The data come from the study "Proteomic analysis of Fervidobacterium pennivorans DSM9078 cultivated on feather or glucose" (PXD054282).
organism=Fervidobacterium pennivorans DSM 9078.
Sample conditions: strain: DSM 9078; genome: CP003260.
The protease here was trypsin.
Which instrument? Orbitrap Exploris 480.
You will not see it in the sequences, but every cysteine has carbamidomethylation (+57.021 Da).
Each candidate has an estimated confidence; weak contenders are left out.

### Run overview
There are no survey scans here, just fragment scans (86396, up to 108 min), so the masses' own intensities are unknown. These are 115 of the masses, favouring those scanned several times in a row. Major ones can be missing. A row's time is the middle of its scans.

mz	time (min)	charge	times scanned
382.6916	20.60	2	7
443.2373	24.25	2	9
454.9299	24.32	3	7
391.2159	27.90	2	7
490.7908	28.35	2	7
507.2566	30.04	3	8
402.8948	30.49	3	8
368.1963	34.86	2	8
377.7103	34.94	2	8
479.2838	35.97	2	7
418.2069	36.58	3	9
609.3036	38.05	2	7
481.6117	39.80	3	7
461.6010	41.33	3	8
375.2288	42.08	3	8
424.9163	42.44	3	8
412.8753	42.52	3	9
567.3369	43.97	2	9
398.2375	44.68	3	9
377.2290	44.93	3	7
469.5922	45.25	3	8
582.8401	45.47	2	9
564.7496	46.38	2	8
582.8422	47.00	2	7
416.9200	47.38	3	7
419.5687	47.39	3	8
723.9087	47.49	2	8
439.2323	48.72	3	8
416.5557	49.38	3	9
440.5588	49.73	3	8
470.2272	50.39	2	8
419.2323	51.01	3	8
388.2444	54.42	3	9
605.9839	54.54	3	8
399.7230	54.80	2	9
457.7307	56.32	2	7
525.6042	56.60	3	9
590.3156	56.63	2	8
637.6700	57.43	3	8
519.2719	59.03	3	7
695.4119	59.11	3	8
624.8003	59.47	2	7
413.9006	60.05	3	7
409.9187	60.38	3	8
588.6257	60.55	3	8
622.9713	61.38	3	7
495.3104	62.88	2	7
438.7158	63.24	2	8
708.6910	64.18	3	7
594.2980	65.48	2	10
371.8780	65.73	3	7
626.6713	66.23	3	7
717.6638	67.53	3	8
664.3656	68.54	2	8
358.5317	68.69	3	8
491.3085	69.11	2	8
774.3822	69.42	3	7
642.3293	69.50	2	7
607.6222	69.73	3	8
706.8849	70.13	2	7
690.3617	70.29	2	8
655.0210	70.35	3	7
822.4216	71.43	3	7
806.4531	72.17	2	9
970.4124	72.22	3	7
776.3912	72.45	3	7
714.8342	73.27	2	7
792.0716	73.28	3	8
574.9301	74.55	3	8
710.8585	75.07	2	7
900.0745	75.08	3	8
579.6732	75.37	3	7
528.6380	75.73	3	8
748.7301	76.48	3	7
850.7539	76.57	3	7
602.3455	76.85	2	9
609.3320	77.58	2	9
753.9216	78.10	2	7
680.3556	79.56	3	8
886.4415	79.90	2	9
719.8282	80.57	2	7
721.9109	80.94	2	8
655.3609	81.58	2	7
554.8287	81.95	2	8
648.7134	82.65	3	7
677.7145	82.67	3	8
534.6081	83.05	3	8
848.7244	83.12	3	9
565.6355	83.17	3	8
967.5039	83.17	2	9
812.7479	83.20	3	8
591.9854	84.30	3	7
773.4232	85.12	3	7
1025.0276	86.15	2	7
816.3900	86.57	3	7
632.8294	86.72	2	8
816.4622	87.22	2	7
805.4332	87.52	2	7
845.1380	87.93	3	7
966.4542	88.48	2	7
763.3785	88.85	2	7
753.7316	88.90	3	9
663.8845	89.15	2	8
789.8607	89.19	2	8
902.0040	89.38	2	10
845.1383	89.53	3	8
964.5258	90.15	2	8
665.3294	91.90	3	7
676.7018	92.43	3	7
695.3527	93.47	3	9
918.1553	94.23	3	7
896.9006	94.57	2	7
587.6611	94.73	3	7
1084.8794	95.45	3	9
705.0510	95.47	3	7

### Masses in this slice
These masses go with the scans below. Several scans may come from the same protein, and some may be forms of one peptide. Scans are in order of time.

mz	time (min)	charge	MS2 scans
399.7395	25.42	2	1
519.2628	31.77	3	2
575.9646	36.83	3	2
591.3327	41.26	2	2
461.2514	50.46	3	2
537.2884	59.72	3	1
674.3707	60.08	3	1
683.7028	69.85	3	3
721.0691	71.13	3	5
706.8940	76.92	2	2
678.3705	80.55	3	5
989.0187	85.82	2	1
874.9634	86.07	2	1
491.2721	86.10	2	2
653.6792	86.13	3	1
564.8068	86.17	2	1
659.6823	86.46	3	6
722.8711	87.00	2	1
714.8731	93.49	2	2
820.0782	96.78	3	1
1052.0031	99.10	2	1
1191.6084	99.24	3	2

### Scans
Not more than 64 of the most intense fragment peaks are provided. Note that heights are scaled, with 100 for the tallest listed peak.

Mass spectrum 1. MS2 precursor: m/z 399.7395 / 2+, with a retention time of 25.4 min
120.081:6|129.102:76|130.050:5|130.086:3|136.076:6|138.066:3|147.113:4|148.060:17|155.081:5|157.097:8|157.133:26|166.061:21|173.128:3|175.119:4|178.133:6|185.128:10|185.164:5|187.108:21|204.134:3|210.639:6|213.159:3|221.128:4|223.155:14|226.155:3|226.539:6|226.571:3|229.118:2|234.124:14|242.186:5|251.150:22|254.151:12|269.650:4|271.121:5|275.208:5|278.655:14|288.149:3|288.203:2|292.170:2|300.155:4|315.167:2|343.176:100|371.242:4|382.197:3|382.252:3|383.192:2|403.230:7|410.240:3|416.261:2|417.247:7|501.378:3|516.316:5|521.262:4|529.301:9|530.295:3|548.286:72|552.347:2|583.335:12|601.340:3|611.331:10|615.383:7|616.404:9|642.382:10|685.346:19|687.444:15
Explained peaks: 129.102 = a2; 130.050 = y1-H2O; 148.060 = y1; 157.097 = b2; 229.118 = y2-H2O; 242.186 = a3; 254.151 = internal-PGV; 383.192 = y4-H2O; 529.301 = y5; 552.347 = b6; 642.382 = y6
Peptide matches:
1. GVIKPGVE: 0.55
From: Elongation factor Tu (tuf, H9UD99), if the peptide is right

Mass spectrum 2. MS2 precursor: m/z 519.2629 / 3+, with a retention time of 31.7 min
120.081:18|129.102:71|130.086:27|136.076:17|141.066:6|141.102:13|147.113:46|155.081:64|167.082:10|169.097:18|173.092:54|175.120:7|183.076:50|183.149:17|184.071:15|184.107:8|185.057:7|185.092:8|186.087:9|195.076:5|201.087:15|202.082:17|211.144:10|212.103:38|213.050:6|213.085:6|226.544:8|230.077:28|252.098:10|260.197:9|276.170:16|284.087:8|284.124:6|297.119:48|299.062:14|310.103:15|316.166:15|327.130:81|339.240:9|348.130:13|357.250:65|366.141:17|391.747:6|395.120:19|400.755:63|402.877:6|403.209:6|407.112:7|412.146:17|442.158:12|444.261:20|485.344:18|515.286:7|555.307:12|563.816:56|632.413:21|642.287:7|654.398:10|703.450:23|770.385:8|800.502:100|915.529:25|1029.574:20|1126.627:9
Explained peaks: 120.081 = imm F; 129.102 = y1-H2O; 130.086 = y1-NH3; 141.102 = internal-PA-CO; 147.113 = y1; 169.097 = internal-PA; 173.092 = a2; 183.076 = b2-H2O; 183.149 = internal-PI-CO; 184.107 = internal-PN-CO; 185.092 = internal-DP-CO; 186.087 = internal-AN; 201.087 = b2; 202.082 = internal-ND-CO; 211.144 = internal-PI; 212.103 = internal-PN; 213.085 = internal-DP; 230.077 = internal-ND; 260.197 = y2; 276.170 = internal-FK; 284.124 = internal-DPA; 297.119 = b3-H2O; 316.166 = internal-PAF; 327.130 = internal-NDP; 339.240 = y3-H2O; 357.250 = y3; 400.755 = y7++; 412.146 = b4-H2O; 442.158 = internal-DPND; 444.261 = internal-PAFK; 485.344 = y4; 515.286 = y9++; 555.307 = y10-NH3++; 563.816 = y10++; 632.413 = y5; 642.287 = internal-PNDPAF; 654.398 = internal-PAFKPI; 703.450 = y6; 800.502 = y7; 915.529 = y8; 1029.574 = y9; 1126.627 = y10
Peptide matches:
1. EANDPNDPAFKPIK: 0.99
From: Elongation factor Tu (tuf, H9UD99)

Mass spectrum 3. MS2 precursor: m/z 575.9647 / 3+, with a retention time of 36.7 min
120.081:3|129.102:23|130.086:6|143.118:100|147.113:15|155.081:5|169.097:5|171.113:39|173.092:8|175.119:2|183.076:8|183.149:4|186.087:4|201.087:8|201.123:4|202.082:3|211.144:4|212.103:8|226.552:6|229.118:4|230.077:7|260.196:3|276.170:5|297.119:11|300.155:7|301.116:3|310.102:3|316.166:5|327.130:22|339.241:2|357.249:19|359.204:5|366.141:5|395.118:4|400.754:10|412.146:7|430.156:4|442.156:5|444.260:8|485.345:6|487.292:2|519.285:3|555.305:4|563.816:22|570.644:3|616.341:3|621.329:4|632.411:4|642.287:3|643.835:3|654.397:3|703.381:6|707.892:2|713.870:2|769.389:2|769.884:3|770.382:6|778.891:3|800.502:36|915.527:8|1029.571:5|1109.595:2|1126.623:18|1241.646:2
Compared with scan 2, the neutral mass is about 170.11 Da heavier. Shared peaks include scan 2's y4, y5, y7, y7++, y8, y9, y10 and y10++.
Explained peaks: 120.081 = imm F; 129.102 = y1-H2O; 130.086 = y1-NH3; 143.118 = a2; 147.113 = y1; 169.097 = internal-PA; 171.113 = b2; 173.092 = internal-EA-CO; 183.076 = internal-EA-H2O; 183.149 = internal-PI-CO; 186.087 = internal-AN; 201.087 = internal-EA; 201.123 = internal-VE-CO; 202.082 = internal-ND-CO; 211.144 = internal-PI; 212.103 = internal-PN; 229.118 = internal-VE; 230.077 = internal-ND; 260.196 = y2; 276.170 = internal-FK; 300.155 = b3; 301.116 = internal-AND; 316.166 = internal-PAF; 327.130 = internal-NDP; 339.241 = y3-H2O; 357.249 = y3; 400.754 = y7++; 430.156 = internal-EAND; 442.156 = internal-DPND; 444.260 = internal-PAFK; 485.345 = y4; 555.305 = y10-NH3++; 563.816 = y10++; 621.329 = y11++; 632.411 = y5; 642.287 = internal-PNDPAF; 654.397 = internal-PAFKPI; 713.870 = y13++; 769.389 = y14-H2O++; 769.884 = y14-NH3++; 800.502 = y7; 915.527 = y8; 1029.571 = y9; 1109.595 = y10-NH3; 1126.623 = y10; 1241.646 = y11
Peptide matches:
1. AVEANDPNDPAFKPIK: 0.99
From: Elongation factor Tu (tuf, H9UD99)

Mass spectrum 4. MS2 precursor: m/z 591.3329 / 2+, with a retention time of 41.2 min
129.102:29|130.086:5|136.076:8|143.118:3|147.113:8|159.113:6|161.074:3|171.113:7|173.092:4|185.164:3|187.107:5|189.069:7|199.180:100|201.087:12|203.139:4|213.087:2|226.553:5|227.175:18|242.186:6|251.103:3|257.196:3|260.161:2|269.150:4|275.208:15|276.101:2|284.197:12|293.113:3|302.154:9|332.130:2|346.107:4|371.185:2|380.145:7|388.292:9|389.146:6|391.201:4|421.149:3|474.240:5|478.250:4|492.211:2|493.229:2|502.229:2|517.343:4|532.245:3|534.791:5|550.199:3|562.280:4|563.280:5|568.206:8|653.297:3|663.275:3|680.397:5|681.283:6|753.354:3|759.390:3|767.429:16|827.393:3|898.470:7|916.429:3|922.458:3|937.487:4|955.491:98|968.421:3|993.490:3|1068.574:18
Explained peaks: 129.102 = y1-H2O; 130.086 = y1-NH3; 136.076 = imm Y; 143.118 = internal-IG-CO; 147.113 = y1; 161.074 = internal-GM-CO; 171.113 = internal-IG; 189.069 = internal-GM; 199.180 = a2; 227.175 = b2; 242.186 = internal-IK; 251.103 = internal-SY; 257.196 = y2-H2O; 275.208 = y2; 276.101 = internal-GMS; 284.197 = b3; 293.113 = internal-YE; 302.154 = internal-IGM; 380.145 = internal-SYE; 388.292 = y3; 478.250 = y8++; 493.229 = internal-SYEI; 534.791 = y9++; 680.397 = y5; 767.429 = y6; 898.470 = y7; 937.487 = y8-H2O; 955.491 = y8; 1068.574 = y9
Peptide matches:
1. IIGMSYEIKK: 0.99
From: Elongation factor Tu (tuf, H9UD99)

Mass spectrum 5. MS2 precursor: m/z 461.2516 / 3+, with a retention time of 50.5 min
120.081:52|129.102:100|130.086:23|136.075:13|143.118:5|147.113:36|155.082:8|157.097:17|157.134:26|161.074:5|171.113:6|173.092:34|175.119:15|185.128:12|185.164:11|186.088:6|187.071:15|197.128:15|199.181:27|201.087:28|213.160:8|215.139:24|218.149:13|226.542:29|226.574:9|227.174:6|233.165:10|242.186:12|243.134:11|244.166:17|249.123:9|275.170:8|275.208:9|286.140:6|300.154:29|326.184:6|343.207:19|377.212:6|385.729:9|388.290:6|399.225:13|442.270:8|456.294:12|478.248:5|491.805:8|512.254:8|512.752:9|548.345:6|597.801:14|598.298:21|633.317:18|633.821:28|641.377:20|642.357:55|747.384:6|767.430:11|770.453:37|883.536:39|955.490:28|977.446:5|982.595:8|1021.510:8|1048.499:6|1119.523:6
Against scan 4, this peptide measures about 200.08 Da heavier. The peaks in common include scan 4's y1, y2, y3, y6, y8 and y8++.
Explained peaks: 129.102 = y1-H2O; 130.086 = y1-NH3; 136.075 = imm Y; 147.113 = y1; 173.092 = a2; 201.087 = b2; 275.208 = y2; 388.290 = y3; 478.248 = y8++; 767.430 = y6; 955.490 = y8
Peptide matches:
1. AEIIGMSYEIKK: 0.99
From: Elongation factor Tu (tuf, H9UD99)

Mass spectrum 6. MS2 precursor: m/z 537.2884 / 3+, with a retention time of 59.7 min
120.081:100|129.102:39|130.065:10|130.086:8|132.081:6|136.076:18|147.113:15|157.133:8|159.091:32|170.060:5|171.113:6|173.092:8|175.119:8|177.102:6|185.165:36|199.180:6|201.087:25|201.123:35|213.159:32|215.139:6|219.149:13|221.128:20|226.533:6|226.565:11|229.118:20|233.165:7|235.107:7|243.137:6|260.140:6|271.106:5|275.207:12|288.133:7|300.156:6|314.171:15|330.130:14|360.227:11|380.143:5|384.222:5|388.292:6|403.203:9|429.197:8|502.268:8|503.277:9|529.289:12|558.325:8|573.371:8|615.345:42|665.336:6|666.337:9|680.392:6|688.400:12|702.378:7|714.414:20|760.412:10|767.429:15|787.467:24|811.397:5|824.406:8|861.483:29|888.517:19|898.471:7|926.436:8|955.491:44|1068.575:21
Compared with scan 5, this peptide measures about 228.11 Da heavier. Shared peaks include that scan's y1, y2, y3, y6 and y8. Shifted by that mass: that scan's b2 to 429.197 (b4 here).
Explained peaks: 129.102 = y1-H2O; 130.086 = y1-NH3; 136.076 = imm Y; 147.113 = y1; 201.123 = a2; 229.118 = b2; 275.207 = y2; 300.156 = b3; 314.171 = internal-AEI; 330.130 = internal-EAE; 380.143 = internal-SYE; 384.222 = y6++; 388.292 = y3; 429.197 = b4; 680.392 = y5; 767.429 = y6; 898.471 = y7; 955.491 = y8; 1068.575 = y9
Peptide matches:
1. VEAEIIGMSYEIKK: 0.99
From: Elongation factor Tu (tuf, H9UD99)

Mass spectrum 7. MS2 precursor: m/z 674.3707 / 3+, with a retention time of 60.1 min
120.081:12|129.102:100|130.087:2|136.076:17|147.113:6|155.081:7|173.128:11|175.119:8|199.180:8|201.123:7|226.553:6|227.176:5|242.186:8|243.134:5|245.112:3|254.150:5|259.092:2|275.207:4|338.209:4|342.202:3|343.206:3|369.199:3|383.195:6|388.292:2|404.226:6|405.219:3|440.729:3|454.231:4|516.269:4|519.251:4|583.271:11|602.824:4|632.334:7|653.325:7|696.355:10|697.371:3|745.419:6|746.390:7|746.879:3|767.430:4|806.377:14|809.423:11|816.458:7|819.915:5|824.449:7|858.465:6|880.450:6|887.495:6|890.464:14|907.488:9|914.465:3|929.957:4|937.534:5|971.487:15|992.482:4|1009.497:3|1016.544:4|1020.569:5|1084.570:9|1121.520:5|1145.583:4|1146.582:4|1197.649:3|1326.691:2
Relative to scan 6, this peptide measures about 411.25 Da heavier. The peaks in common include scan 6's y1, y2, y3 and y6.
Explained peaks: 129.102 = y1-H2O; 130.087 = y1-NH3; 136.076 = imm Y; 147.113 = y1; 242.186 = b2; 254.150 = internal-PGV; 275.207 = y2; 388.292 = y3; 454.231 = internal-PGVEA; 583.271 = internal-PGVEAE; 767.430 = y6; 824.449 = b8; 858.465 = y16-CH4SO++; 890.464 = y16++; 907.488 = y8-CH4SO; 914.465 = y7; 937.534 = b9; 971.487 = y8; 1020.569 = y9-CH4SO; 1084.570 = y9; 1197.649 = y10; 1326.691 = y11
Peptide matches:
1. IKPGVEAEIIGM[Oxidation]SYEIKK: 0.99
From: Elongation factor Tu (tuf, H9UD99)

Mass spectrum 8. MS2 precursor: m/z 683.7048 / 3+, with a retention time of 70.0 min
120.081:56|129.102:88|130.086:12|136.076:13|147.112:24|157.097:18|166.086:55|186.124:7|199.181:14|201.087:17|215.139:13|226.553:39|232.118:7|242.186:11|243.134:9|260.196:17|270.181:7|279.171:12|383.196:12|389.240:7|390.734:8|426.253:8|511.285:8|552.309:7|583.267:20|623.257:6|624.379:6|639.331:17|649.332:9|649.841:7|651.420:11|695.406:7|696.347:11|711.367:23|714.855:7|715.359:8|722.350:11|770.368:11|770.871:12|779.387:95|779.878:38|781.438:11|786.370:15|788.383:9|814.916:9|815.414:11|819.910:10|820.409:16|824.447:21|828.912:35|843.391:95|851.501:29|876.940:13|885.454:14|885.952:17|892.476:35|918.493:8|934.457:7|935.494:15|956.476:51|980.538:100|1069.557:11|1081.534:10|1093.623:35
Explained peaks: 129.102 = a2; 130.086 = y1-NH3; 136.076 = imm Y; 147.112 = y1; 157.097 = b2; 201.087 = internal-EA; 215.139 = internal-EI-CO; 242.186 = a3; 243.134 = internal-EI; 260.196 = y2; 270.181 = b3; 389.240 = y3; 390.734 = b8++; 426.253 = b9++; 552.309 = y4; 639.331 = y5; 651.420 = b7; 779.387 = y7-CH4SO; 786.370 = y6; 843.391 = y7; 851.501 = b9; 892.476 = y8-CH4SO; 956.476 = y8; 980.538 = b10; 1069.557 = y9; 1093.623 = b11
Peptide matches:
1. GVIKPGVEAEIIGM[Oxidation]SYEIK: 0.99
From: Elongation factor Tu (tuf, H9UD99)

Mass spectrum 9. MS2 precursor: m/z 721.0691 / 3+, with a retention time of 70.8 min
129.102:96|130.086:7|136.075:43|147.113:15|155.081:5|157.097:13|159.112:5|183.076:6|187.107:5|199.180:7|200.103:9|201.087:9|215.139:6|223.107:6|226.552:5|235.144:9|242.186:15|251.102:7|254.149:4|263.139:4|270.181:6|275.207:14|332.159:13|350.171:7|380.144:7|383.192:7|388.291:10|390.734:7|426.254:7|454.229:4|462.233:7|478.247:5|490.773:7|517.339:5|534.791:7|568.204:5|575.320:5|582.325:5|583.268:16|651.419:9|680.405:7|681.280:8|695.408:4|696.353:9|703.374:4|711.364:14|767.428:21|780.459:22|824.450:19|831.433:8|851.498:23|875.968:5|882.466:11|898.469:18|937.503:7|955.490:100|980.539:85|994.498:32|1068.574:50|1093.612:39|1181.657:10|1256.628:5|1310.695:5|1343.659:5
Against scan 6, the neutral mass is about 551.34 Da heavier. Shared peaks include that scan's y1, y2, y3, y6, y7, y8 and y9. Shifted by that mass: scan 6's b2 to 780.459 (b8 here), b3 to 851.498 (b9 here), b4 to 980.539 (b10 here).
Explained peaks: 129.102 = a2; 130.086 = y1-NH3; 136.075 = imm Y; 147.113 = y1; 155.081 = internal-PG; 157.097 = b2; 183.076 = internal-EA-H2O; 201.087 = internal-EA; 223.107 = internal-SY-CO; 242.186 = a3; 251.102 = internal-SY; 254.149 = internal-PGV; 270.181 = b3; 275.207 = y2; 380.144 = internal-SYE; 383.192 = internal-PGVE; 388.291 = y3; 390.734 = b8++; 426.254 = b9++; 454.229 = internal-PGVEA; 478.247 = y8++; 490.773 = b10++; 534.791 = y9++; 582.325 = y10-H2O++; 583.268 = internal-PGVEAE; 651.419 = b7; 767.428 = y6; 780.459 = b8; 851.498 = b9; 882.466 = y16++; 898.469 = y7; 937.503 = y17-H2O++; 955.490 = y8; 980.539 = b10; 1068.574 = y9; 1181.657 = y10; 1310.695 = y11
Peptide matches:
1. GVIKPGVEAEIIGMSYEIKK: 0.99
From: Elongation factor Tu (tuf, H9UD99)

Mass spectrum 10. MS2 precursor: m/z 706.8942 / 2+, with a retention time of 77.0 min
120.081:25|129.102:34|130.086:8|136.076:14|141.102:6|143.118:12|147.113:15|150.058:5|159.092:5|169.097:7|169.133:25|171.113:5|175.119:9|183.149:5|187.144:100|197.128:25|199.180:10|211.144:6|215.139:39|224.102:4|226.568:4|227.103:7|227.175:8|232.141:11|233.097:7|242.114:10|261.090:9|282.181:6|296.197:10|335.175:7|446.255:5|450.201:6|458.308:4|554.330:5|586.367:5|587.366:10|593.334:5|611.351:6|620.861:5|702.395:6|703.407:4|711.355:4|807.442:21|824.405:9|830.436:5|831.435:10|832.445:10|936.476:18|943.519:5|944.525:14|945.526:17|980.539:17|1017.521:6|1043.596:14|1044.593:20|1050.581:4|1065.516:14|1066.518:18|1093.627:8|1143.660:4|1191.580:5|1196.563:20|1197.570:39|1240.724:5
Explained peaks: 120.081 = imm F; 129.102 = y1-H2O; 130.086 = y1-NH3; 141.102 = a2; 147.113 = y1; 169.097 = b2; 282.181 = b3; 554.330 = y6; 611.351 = y7; 1017.521 = y10
Peptide matches:
1. APIICFVGPPGVGK selected as M+1: 0.80
From: Lon protease (lon, H9UA14), if the peptide is right

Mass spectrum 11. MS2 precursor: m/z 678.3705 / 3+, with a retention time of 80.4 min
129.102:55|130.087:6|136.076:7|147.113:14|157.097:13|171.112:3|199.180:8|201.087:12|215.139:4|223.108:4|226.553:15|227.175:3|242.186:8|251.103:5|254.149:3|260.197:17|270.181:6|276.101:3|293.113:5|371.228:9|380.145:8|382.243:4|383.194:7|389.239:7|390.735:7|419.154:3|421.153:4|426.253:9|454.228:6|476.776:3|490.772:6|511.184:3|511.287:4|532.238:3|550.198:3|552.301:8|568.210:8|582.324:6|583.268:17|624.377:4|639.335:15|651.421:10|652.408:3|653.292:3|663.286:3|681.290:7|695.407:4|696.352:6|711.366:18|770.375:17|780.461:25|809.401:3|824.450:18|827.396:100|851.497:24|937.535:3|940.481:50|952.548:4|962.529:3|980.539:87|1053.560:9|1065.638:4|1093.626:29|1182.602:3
Compared with scan 8, the neutral mass is about 16.00 Da lighter. Recurring here: that scan's b9++, b10, b11, y1, y2, y3, y4 and y5. Moved by the same mass: scan 8's y6 to 770.375, y7 to 827.396, y8 to 940.481, y9 to 1053.560.
Explained peaks: 129.102 = a2; 130.087 = y1-NH3; 136.076 = imm Y; 147.113 = y1; 157.097 = b2; 171.112 = internal-IG; 199.180 = internal-II-CO; 201.087 = internal-EA; 223.108 = internal-SY-CO; 227.175 = internal-II; 242.186 = a3; 251.103 = internal-SY; 254.149 = internal-PGV; 260.197 = y2; 270.181 = b3; 276.101 = internal-GMS; 293.113 = internal-YE; 371.228 = y3-H2O; 380.145 = internal-SYE; 382.243 = internal-KPGV; 383.194 = internal-PGVE; 389.239 = y3; 390.735 = b8++; 426.253 = b9++; 454.228 = internal-PGVEA; 490.772 = b10++; 511.184 = internal-MSYE; 552.301 = y4; 583.268 = internal-PGVEAE; 639.335 = y5; 651.421 = b7; 770.375 = y6; 780.461 = b8; 827.396 = y7; 851.497 = b9; 940.481 = y8; 952.548 = a10; 962.529 = b10-H2O; 980.539 = b10; 1053.560 = y9; 1093.626 = b11; 1182.602 = y10
Peptide matches:
1. GVIKPGVEAEIIGMSYEIK: 0.99
From: Elongation factor Tu (tuf, H9UD99)

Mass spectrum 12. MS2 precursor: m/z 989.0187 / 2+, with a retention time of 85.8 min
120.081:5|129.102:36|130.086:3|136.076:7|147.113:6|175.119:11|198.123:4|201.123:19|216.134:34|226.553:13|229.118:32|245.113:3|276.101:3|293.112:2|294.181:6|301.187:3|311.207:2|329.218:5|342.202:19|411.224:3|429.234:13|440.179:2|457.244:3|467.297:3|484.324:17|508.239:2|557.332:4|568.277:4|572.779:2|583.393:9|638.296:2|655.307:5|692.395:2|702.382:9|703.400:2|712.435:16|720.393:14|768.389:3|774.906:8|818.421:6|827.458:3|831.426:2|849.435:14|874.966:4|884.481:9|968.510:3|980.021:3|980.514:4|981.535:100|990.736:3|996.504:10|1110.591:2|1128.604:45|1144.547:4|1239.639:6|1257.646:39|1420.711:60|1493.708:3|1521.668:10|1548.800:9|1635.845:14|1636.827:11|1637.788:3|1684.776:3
Explained peaks: 120.081 = imm F; 136.076 = imm Y; 175.119 = y1; 198.123 = internal-SK-H2O; 201.123 = a2; 216.134 = internal-SK; 229.118 = b2; 293.112 = internal-YE; 311.207 = internal-LSK-H2O; 329.218 = internal-LSK; 342.202 = b3; 411.224 = b4-H2O; 429.234 = b4; 440.179 = internal-YEF; 467.297 = y4-NH3; 484.324 = y4; 508.239 = internal-SKYE; 557.332 = b5; 568.277 = internal-KYEF; 583.393 = y5; 692.395 = a6; 702.382 = b6-H2O; 712.435 = y6; 720.393 = b6; 774.906 = y13++; 818.421 = y14++; 827.458 = y7; 831.426 = b7-H2O; 849.435 = b7; 874.966 = y15++; 884.481 = y8; 968.510 = a8; 980.021 = p-H2O++; 980.514 = p-NH3++; 981.535 = y9; 996.504 = b8; 1110.591 = y10-H2O; 1128.604 = y10; 1239.639 = y11-H2O; 1257.646 = y11; 1420.711 = y12; 1493.708 = b13; 1548.800 = y13; 1635.845 = y14
Peptide matches:
1. DLLSKYEFPGDEVPVIR: 0.99
From: Elongation factor Tu (tuf, H9UD99)

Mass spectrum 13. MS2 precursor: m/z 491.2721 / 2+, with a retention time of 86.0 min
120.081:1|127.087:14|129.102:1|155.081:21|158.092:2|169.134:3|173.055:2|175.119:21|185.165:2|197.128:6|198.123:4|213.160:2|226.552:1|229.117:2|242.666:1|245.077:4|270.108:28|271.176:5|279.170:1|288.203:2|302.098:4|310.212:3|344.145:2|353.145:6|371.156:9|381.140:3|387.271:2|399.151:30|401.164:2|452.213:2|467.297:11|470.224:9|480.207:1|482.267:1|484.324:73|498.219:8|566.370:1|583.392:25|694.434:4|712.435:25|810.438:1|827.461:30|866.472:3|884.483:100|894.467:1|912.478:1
Relative to scan 12, the neutral mass is about 995.49 Da lighter. Recurring here: scan 12's y1, y4, y5, y6, y7 and y8. Shifted by that mass: that scan's b13 to 498.219 (b5 here).
Explained peaks: 127.087 = a2; 155.081 = b2; 158.092 = y1-NH3; 169.134 = internal-VP-CO; 173.055 = internal-GD; 175.119 = y1; 185.165 = internal-VI-CO; 197.128 = internal-VP; 213.160 = internal-VI; 229.117 = internal-EV; 242.666 = y4++; 245.077 = internal-DE; 270.108 = b3; 271.176 = y2-NH3; 288.203 = y2; 302.098 = internal-GDE; 310.212 = internal-PVI; 344.145 = internal-DEV; 371.156 = a4; 381.140 = b4-H2O; 387.271 = y3; 399.151 = b4; 401.164 = internal-GDEV; 467.297 = y4-NH3; 470.224 = a5; 480.207 = b5-H2O; 482.267 = p-H2O++; 484.324 = y4; 498.219 = b5; 566.370 = y5-NH3; 583.392 = y5; 712.435 = y6; 810.438 = y7-NH3; 827.461 = y7; 866.472 = y8-H2O; 884.483 = y8
Peptide matches:
1. PGDEVPVIR: 0.99
From: Elongation factor Tu (tuf, H9UD99)

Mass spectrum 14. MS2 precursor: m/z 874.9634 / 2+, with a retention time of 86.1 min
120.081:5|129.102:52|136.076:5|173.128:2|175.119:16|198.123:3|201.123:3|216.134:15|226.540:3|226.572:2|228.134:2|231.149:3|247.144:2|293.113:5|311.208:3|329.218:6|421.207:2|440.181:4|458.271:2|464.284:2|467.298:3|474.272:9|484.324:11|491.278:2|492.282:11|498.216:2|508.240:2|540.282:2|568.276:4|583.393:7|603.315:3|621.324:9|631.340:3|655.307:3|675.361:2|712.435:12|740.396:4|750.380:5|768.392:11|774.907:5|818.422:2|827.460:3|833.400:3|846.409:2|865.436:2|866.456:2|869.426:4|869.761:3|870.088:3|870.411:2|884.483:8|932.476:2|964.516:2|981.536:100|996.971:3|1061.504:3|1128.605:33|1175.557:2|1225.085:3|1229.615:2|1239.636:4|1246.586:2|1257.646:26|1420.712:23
Against scan 12, the neutral mass is about 228.11 Da lighter. The peaks in common include that scan's y7, y8, y9, y10, y11, y12, y13++ and y14++. Moved by the same mass: that scan's b4 to 201.123 (b2 here), b5 to 329.218 (b3 here), b6 to 492.282 (b4 here), b7 to 621.324 (b5 here), b8 to 768.392 (b6 here).
Explained peaks: 120.081 = imm F; 136.076 = imm Y; 173.128 = a2; 175.119 = y1; 198.123 = internal-SK-H2O; 201.123 = b2; 216.134 = internal-SK; 293.113 = internal-YE; 311.208 = b3-H2O; 329.218 = b3; 421.207 = internal-KYE; 440.181 = internal-YEF; 464.284 = a4; 467.298 = y4-NH3; 474.272 = b4-H2O; 484.324 = y4; 492.282 = b4; 498.216 = internal-PGDEV; 508.240 = internal-SKYE; 568.276 = internal-KYEF; 583.393 = y5; 603.315 = b5-H2O; 621.324 = b5; 712.435 = y6; 740.396 = a6; 750.380 = b6-H2O; 768.392 = b6; 774.907 = y13++; 818.422 = y14++; 827.460 = y7; 866.456 = p-NH3++; 884.483 = y8; 964.516 = y9-NH3; 981.536 = y9; 1128.605 = y10; 1239.636 = y11-H2O; 1257.646 = y11; 1420.712 = y12
Peptide matches:
1. LSKYEFPGDEVPVIR: 0.99
From: Elongation factor Tu (tuf, H9UD99)

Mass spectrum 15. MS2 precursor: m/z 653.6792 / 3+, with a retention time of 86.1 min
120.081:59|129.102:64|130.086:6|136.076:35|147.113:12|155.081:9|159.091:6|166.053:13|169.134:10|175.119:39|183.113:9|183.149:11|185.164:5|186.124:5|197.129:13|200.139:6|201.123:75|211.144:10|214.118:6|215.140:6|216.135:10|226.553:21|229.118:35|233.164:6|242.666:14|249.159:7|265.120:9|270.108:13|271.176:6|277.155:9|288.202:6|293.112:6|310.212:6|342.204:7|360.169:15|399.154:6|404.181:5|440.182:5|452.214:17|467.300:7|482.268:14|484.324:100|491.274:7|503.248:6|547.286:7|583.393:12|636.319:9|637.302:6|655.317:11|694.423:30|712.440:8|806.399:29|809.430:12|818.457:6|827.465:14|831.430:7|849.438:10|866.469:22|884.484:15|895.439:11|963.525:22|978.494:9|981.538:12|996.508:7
Explained peaks: -
Peptide matches: no reliable match

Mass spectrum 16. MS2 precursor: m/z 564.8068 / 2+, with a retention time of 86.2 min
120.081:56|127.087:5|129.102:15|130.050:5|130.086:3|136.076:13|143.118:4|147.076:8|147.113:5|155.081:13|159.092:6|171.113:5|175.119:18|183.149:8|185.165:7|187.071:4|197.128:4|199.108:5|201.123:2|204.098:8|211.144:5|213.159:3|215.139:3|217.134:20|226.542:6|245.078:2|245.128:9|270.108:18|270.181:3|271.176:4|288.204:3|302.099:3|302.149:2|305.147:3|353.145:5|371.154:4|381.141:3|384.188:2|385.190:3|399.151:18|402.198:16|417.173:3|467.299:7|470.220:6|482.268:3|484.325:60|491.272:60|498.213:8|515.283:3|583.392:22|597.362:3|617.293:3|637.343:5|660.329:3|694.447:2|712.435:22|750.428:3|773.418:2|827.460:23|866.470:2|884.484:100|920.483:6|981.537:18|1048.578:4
Relative to scan 13, this peptide measures about 147.07 Da heavier. The peaks in common include scan 13's y1, y2, y4, y5, y6, y7 and y8. Moved by the same mass: scan 13's b2 to 302.149 (b3 here), b3 to 417.173 (b4 here).
Explained peaks: 120.081 = imm F; 127.087 = internal-PG-CO; 155.081 = internal-PG; 175.119 = y1; 185.165 = internal-VI-CO; 197.128 = internal-VP; 213.159 = internal-VI; 217.134 = a2; 245.078 = internal-DE; 245.128 = b2; 270.108 = internal-PGD; 271.176 = y2-NH3; 288.204 = y2; 302.099 = internal-GDE; 302.149 = b3; 399.151 = internal-PGDE; 417.173 = b4; 467.299 = y4-NH3; 482.268 = y9-H2O++; 484.325 = y4; 491.272 = y9++; 583.392 = y5; 712.435 = y6; 827.460 = y7; 866.470 = y8-H2O; 884.484 = y8; 981.537 = y9
Peptide matches:
1. FPGDEVPVIR: 0.99
From: Elongation factor Tu (tuf, H9UD99)

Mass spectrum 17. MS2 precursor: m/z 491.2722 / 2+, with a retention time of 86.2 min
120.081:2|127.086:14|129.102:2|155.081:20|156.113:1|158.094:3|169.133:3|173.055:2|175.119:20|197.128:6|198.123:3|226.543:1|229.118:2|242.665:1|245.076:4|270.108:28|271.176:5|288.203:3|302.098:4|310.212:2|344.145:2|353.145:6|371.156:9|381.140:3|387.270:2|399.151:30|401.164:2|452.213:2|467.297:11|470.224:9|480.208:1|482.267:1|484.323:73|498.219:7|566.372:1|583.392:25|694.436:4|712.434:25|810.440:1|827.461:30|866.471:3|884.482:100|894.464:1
Same precursor as scan 13 and at about the same time. Shared peaks include scan 13's y2, y3, y4, y4++, y5, y6, y7 and y8.
Explained peaks: 127.086 = a2; 155.081 = b2; 158.094 = y1-NH3; 169.133 = internal-VP-CO; 173.055 = internal-GD; 175.119 = y1; 197.128 = internal-VP; 229.118 = internal-EV; 242.665 = y4++; 245.076 = internal-DE; 270.108 = b3; 271.176 = y2-NH3; 288.203 = y2; 302.098 = internal-GDE; 310.212 = internal-PVI; 344.145 = internal-DEV; 371.156 = a4; 381.140 = b4-H2O; 387.270 = y3; 399.151 = b4; 401.164 = internal-GDEV; 467.297 = y4-NH3; 470.224 = a5; 480.208 = b5-H2O; 482.267 = p-H2O++; 484.323 = y4; 498.219 = b5; 583.392 = y5; 712.434 = y6; 810.440 = y7-NH3; 827.461 = y7; 866.471 = y8-H2O; 884.482 = y8
Peptide matches:
1. PGDEVPVIR: 0.99
From: Elongation factor Tu (tuf, H9UD99)

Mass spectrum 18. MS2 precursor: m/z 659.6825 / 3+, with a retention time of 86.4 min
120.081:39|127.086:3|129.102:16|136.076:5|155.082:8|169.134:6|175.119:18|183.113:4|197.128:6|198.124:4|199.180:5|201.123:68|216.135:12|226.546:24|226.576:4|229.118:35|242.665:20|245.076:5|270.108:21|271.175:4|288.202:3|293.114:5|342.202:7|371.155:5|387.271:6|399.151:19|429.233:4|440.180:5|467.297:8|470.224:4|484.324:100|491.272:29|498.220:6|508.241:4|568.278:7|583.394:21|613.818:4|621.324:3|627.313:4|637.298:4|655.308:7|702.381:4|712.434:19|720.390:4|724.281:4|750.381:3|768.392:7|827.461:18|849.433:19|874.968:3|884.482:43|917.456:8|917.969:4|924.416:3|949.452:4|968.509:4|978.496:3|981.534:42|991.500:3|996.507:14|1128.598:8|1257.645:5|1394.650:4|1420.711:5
Same neutral mass as scan 12, in a different charge state. The peaks in common include scan 12's y6, y7, y8, y9, y10, y11, y12 and y15++.
Explained peaks: 120.081 = imm F; 127.086 = internal-PG-CO; 136.076 = imm Y; 155.082 = internal-PG; 169.134 = internal-VP-CO; 175.119 = y1; 197.128 = internal-VP; 198.124 = internal-SK-H2O; 201.123 = a2; 216.135 = internal-SK; 229.118 = b2; 242.665 = y4++; 245.076 = internal-DE; 270.108 = internal-PGD; 271.175 = y2-NH3; 288.202 = y2; 293.114 = internal-YE; 342.202 = b3; 387.271 = y3; 399.151 = internal-PGDE; 429.233 = b4; 440.180 = internal-YEF; 467.297 = y4-NH3; 484.324 = y4; 491.272 = y9++; 498.220 = internal-PGDEV; 508.241 = internal-SKYE; 568.278 = internal-KYEF; 583.394 = y5; 702.381 = b6-H2O; 712.434 = y6; 720.390 = b6; 827.461 = y7; 849.433 = b7; 874.968 = y15++; 884.482 = y8; 968.509 = a8; 978.496 = b8-H2O; 981.534 = y9; 996.507 = b8; 1128.598 = y10; 1257.645 = y11; 1394.650 = b12; 1420.711 = y12
Peptide matches:
1. DLLSKYEFPGDEVPVIR: 0.99
From: Elongation factor Tu (tuf, H9UD99)

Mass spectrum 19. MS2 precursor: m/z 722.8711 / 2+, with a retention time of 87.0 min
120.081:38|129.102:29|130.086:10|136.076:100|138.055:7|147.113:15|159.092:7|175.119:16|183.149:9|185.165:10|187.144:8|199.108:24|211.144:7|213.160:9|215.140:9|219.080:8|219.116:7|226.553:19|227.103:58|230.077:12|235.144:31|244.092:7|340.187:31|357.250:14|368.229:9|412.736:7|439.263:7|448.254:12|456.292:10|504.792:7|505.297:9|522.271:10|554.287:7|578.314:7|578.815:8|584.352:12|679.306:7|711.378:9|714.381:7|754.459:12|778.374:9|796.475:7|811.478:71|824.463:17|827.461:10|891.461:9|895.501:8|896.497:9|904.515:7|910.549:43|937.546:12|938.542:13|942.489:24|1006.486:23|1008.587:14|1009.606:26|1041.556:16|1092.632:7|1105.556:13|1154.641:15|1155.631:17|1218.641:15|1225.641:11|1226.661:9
Explained peaks: 175.119 = y1; 199.108 = a2; 227.103 = b2; 340.187 = b3; 554.287 = b5; 679.306 = y5; 714.381 = y6-CH4SO; 778.374 = y6; 827.461 = y7-CH4SO; 891.461 = y7; 942.489 = y8-CH4SO; 1006.486 = y8; 1041.556 = y9-CH4SO; 1105.556 = y9; 1154.641 = y10-CH4SO; 1218.641 = y10
Peptide matches:
1. PELVDLVEM[Oxidation]EVR: 0.99
From: Elongation factor Tu (tuf, H9UD99)

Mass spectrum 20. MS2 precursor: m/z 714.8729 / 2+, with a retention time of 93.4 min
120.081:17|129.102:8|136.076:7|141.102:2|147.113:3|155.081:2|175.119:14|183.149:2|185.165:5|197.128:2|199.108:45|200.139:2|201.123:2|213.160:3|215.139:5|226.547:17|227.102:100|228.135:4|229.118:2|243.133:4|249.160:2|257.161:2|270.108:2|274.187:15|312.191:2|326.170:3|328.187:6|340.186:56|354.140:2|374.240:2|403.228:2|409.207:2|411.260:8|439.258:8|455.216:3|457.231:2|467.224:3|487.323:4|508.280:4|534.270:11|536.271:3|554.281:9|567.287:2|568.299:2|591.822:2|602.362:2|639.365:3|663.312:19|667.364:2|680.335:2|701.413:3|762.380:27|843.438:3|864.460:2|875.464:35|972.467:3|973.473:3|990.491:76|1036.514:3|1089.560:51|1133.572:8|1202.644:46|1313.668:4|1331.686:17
Against scan 19, this peptide measures about 16.00 Da lighter. Recurring here: scan 19's b2, b3, b5 and y1. Moved by the same mass: scan 19's y5 to 663.312, y6 to 762.380, y7 to 875.464, y8 to 990.491, y9 to 1089.560.
Explained peaks: 175.119 = y1; 185.165 = internal-LV-CO; 199.108 = a2; 201.123 = internal-DL-CO; 213.160 = internal-LV; 215.139 = internal-EL-CO; 227.102 = b2; 229.118 = internal-DL; 243.133 = internal-EL; 257.161 = y2-NH3; 274.187 = y2; 312.191 = a3; 328.187 = internal-LVD; 340.186 = b3; 403.228 = y3; 411.260 = a4; 439.258 = b4; 457.231 = internal-ELVD; 534.270 = y4; 536.271 = b5-H2O; 554.281 = b5; 663.312 = y5; 667.364 = b6; 762.380 = y6; 875.464 = y7; 973.473 = y8-NH3; 990.491 = y8; 1089.560 = y9; 1202.644 = y10; 1313.668 = y11-H2O; 1331.686 = y11
Peptide matches:
1. PELVDLVEMEVR: 0.99
From: Elongation factor Tu (tuf, H9UD99)

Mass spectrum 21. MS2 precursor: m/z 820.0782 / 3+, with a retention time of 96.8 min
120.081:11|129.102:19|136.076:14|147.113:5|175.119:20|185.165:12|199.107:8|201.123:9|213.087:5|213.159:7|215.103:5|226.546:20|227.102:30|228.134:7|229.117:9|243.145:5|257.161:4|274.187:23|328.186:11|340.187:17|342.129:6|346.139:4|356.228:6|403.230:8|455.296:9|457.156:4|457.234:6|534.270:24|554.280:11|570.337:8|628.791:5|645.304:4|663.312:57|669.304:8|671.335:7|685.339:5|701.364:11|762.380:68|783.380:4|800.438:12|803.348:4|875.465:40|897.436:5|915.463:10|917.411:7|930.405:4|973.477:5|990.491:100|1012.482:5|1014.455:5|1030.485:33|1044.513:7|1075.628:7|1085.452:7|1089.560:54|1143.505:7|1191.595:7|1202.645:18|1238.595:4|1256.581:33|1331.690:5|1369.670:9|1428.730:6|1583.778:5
Relative to scan 20, the neutral mass is about 1029.48 Da heavier. Recurring here: that scan's y4, y5, y6, y7, y8, y9, y10 and y11. Shifted by that mass: that scan's b2 to 1256.581 (b11 here), b3 to 1369.670 (b12 here).
Explained peaks: 175.119 = y1; 185.165 = internal-LV-CO; 199.107 = internal-PE-CO; 201.123 = internal-DL-CO; 213.087 = internal-DP; 213.159 = internal-LV; 215.103 = internal-VD; 227.102 = internal-PE; 228.134 = b2; 229.117 = internal-DL; 243.145 = internal-NK; 257.161 = y2-NH3; 274.187 = y2; 328.186 = internal-LVD; 340.187 = internal-PEL; 342.129 = internal-DPE; 356.228 = b3; 403.230 = y3; 455.296 = b4; 457.156 = internal-DDPE; 534.270 = y4; 554.280 = internal-PELVD; 628.791 = b11++; 645.304 = y5-H2O; 663.312 = y5; 685.339 = b12++; 701.364 = b6; 762.380 = y6; 783.380 = b14-H2O++; 800.438 = b7; 875.465 = y7; 915.463 = b8; 990.491 = y8; 1012.482 = b9-H2O; 1030.485 = b9; 1089.560 = y9; 1202.645 = y10; 1256.581 = b11; 1331.690 = y11; 1369.670 = b12; 1428.730 = y12
Peptide matches:
1. INKVDMVDDPELVDLVEMEVR: 0.99
From: Elongation factor Tu (tuf, H9UD99)

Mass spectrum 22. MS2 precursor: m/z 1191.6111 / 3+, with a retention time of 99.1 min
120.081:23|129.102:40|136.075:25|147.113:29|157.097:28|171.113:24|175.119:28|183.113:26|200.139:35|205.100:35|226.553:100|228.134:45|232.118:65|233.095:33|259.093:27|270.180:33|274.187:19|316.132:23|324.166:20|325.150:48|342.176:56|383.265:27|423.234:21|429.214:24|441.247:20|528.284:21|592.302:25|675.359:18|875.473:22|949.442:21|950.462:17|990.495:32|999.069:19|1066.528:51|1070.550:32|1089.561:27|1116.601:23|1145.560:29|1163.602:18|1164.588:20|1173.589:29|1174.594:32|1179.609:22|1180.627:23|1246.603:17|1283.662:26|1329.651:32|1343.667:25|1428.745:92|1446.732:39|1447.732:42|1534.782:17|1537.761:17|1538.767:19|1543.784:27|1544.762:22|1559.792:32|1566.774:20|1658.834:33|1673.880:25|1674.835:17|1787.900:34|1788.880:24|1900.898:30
Explained peaks: 120.081 = imm F; 175.119 = y1; 200.139 = a2; 228.134 = b2; 274.187 = y2; 324.166 = b3-H2O; 325.150 = b3-NH3; 342.176 = b3; 423.234 = b4-H2O; 441.247 = b4; 592.302 = b6-NH3; 875.473 = y7; 990.495 = y8; 1089.561 = y9; 1283.662 = b23-NH3++; 1428.745 = y12; 1446.732 = b26-H2O++; 1534.782 = y27-CH4SO++; 1543.784 = y13; 1566.774 = y27++
Peptide matches:
1. QVNVPAMIVFINKVDM[Oxidation]VDDPELVDLVEMEVR: 0.45
2. QVNVPAM[Oxidation]IVFINKVDMVDDPELVDLVEMEVR: 0.45
Same sequence; the site is what is uncertain.
From: Elongation factor Tu (tuf, H9UD99)

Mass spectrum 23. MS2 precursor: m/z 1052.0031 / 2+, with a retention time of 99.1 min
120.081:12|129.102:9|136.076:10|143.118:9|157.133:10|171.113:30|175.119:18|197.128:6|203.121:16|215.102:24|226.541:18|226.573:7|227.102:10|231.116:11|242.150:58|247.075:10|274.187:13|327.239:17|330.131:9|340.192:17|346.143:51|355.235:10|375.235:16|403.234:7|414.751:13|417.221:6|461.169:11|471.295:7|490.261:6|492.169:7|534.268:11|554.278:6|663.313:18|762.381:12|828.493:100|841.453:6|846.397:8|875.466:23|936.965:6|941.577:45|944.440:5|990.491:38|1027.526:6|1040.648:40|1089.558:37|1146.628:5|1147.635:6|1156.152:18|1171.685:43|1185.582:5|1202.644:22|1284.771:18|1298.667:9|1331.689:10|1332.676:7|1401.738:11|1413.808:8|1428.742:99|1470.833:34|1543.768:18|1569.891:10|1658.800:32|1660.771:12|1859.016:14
Against scan 21, the neutral mass is about 355.22 Da lighter. Shared peaks include scan 21's y5, y6, y7, y8, y9, y10, y11 and y12. Moved by the same mass: scan 21's b6 to 346.143 (b3 here).
Explained peaks: 175.119 = y1; 215.102 = b2; 274.187 = y2; 330.131 = internal-VDD; 346.143 = b3; 403.234 = y3; 461.169 = internal-DMVD; 534.268 = y4; 554.278 = internal-PELVD; 663.313 = y5; 762.381 = y6; 875.466 = y7; 990.491 = y8; 1089.558 = y9; 1202.644 = y10; 1331.689 = y11; 1428.742 = y12; 1543.768 = y13; 1658.800 = y14
Peptide matches:
1. VDMVDDPELVDLVEMEVR: 0.99
From: Elongation factor Tu (tuf, H9UD99)

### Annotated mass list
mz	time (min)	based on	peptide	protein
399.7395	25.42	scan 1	GVIKPGVE (uncertain)	tuf, if the peptide is right
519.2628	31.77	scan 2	EANDPNDPAFKPIK	tuf
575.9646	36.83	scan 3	AVEANDPNDPAFKPIK	tuf
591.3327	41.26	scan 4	IIGMSYEIKK	tuf
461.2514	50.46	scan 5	AEIIGMSYEIKK	tuf
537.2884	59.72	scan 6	VEAEIIGMSYEIKK	tuf
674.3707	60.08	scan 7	IKPGVEAEIIGM[Oxidation]SYEIKK	tuf
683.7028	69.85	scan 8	GVIKPGVEAEIIGM[Oxidation]SYEIK	tuf
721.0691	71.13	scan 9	GVIKPGVEAEIIGMSYEIKK	tuf
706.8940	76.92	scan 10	APIICFVGPPGVGK selected as M+1 (uncertain)	lon, if the peptide is right
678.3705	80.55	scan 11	GVIKPGVEAEIIGMSYEIK	tuf
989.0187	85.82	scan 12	DLLSKYEFPGDEVPVIR	tuf
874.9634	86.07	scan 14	LSKYEFPGDEVPVIR	tuf
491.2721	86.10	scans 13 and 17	PGDEVPVIR	tuf
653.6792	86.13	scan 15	unassigned	-
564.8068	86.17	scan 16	FPGDEVPVIR	tuf
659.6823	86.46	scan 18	DLLSKYEFPGDEVPVIR	tuf
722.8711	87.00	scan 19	PELVDLVEM[Oxidation]EVR	tuf
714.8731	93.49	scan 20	PELVDLVEMEVR	tuf
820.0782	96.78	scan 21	INKVDMVDDPELVDLVEMEVR	tuf
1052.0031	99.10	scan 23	VDMVDDPELVDLVEMEVR	tuf
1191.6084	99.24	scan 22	QVNVPAMIVFINKVDM[Oxidation]VDDPELVDLVEMEVR (site uncertain)	tuf

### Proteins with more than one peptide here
- Scans 2, 3, 4, 5, 6, 7, 8, 9, 11, 12, 13, 14, 16, 17, 18, 19, 20, 21, 22 and 23: 16 peptides of Elongation factor Tu (tuf, H9UD99). These scans cover residues 125-172, 178-193 and 238-257 of its 399 residues. Scan 1 may belong here too.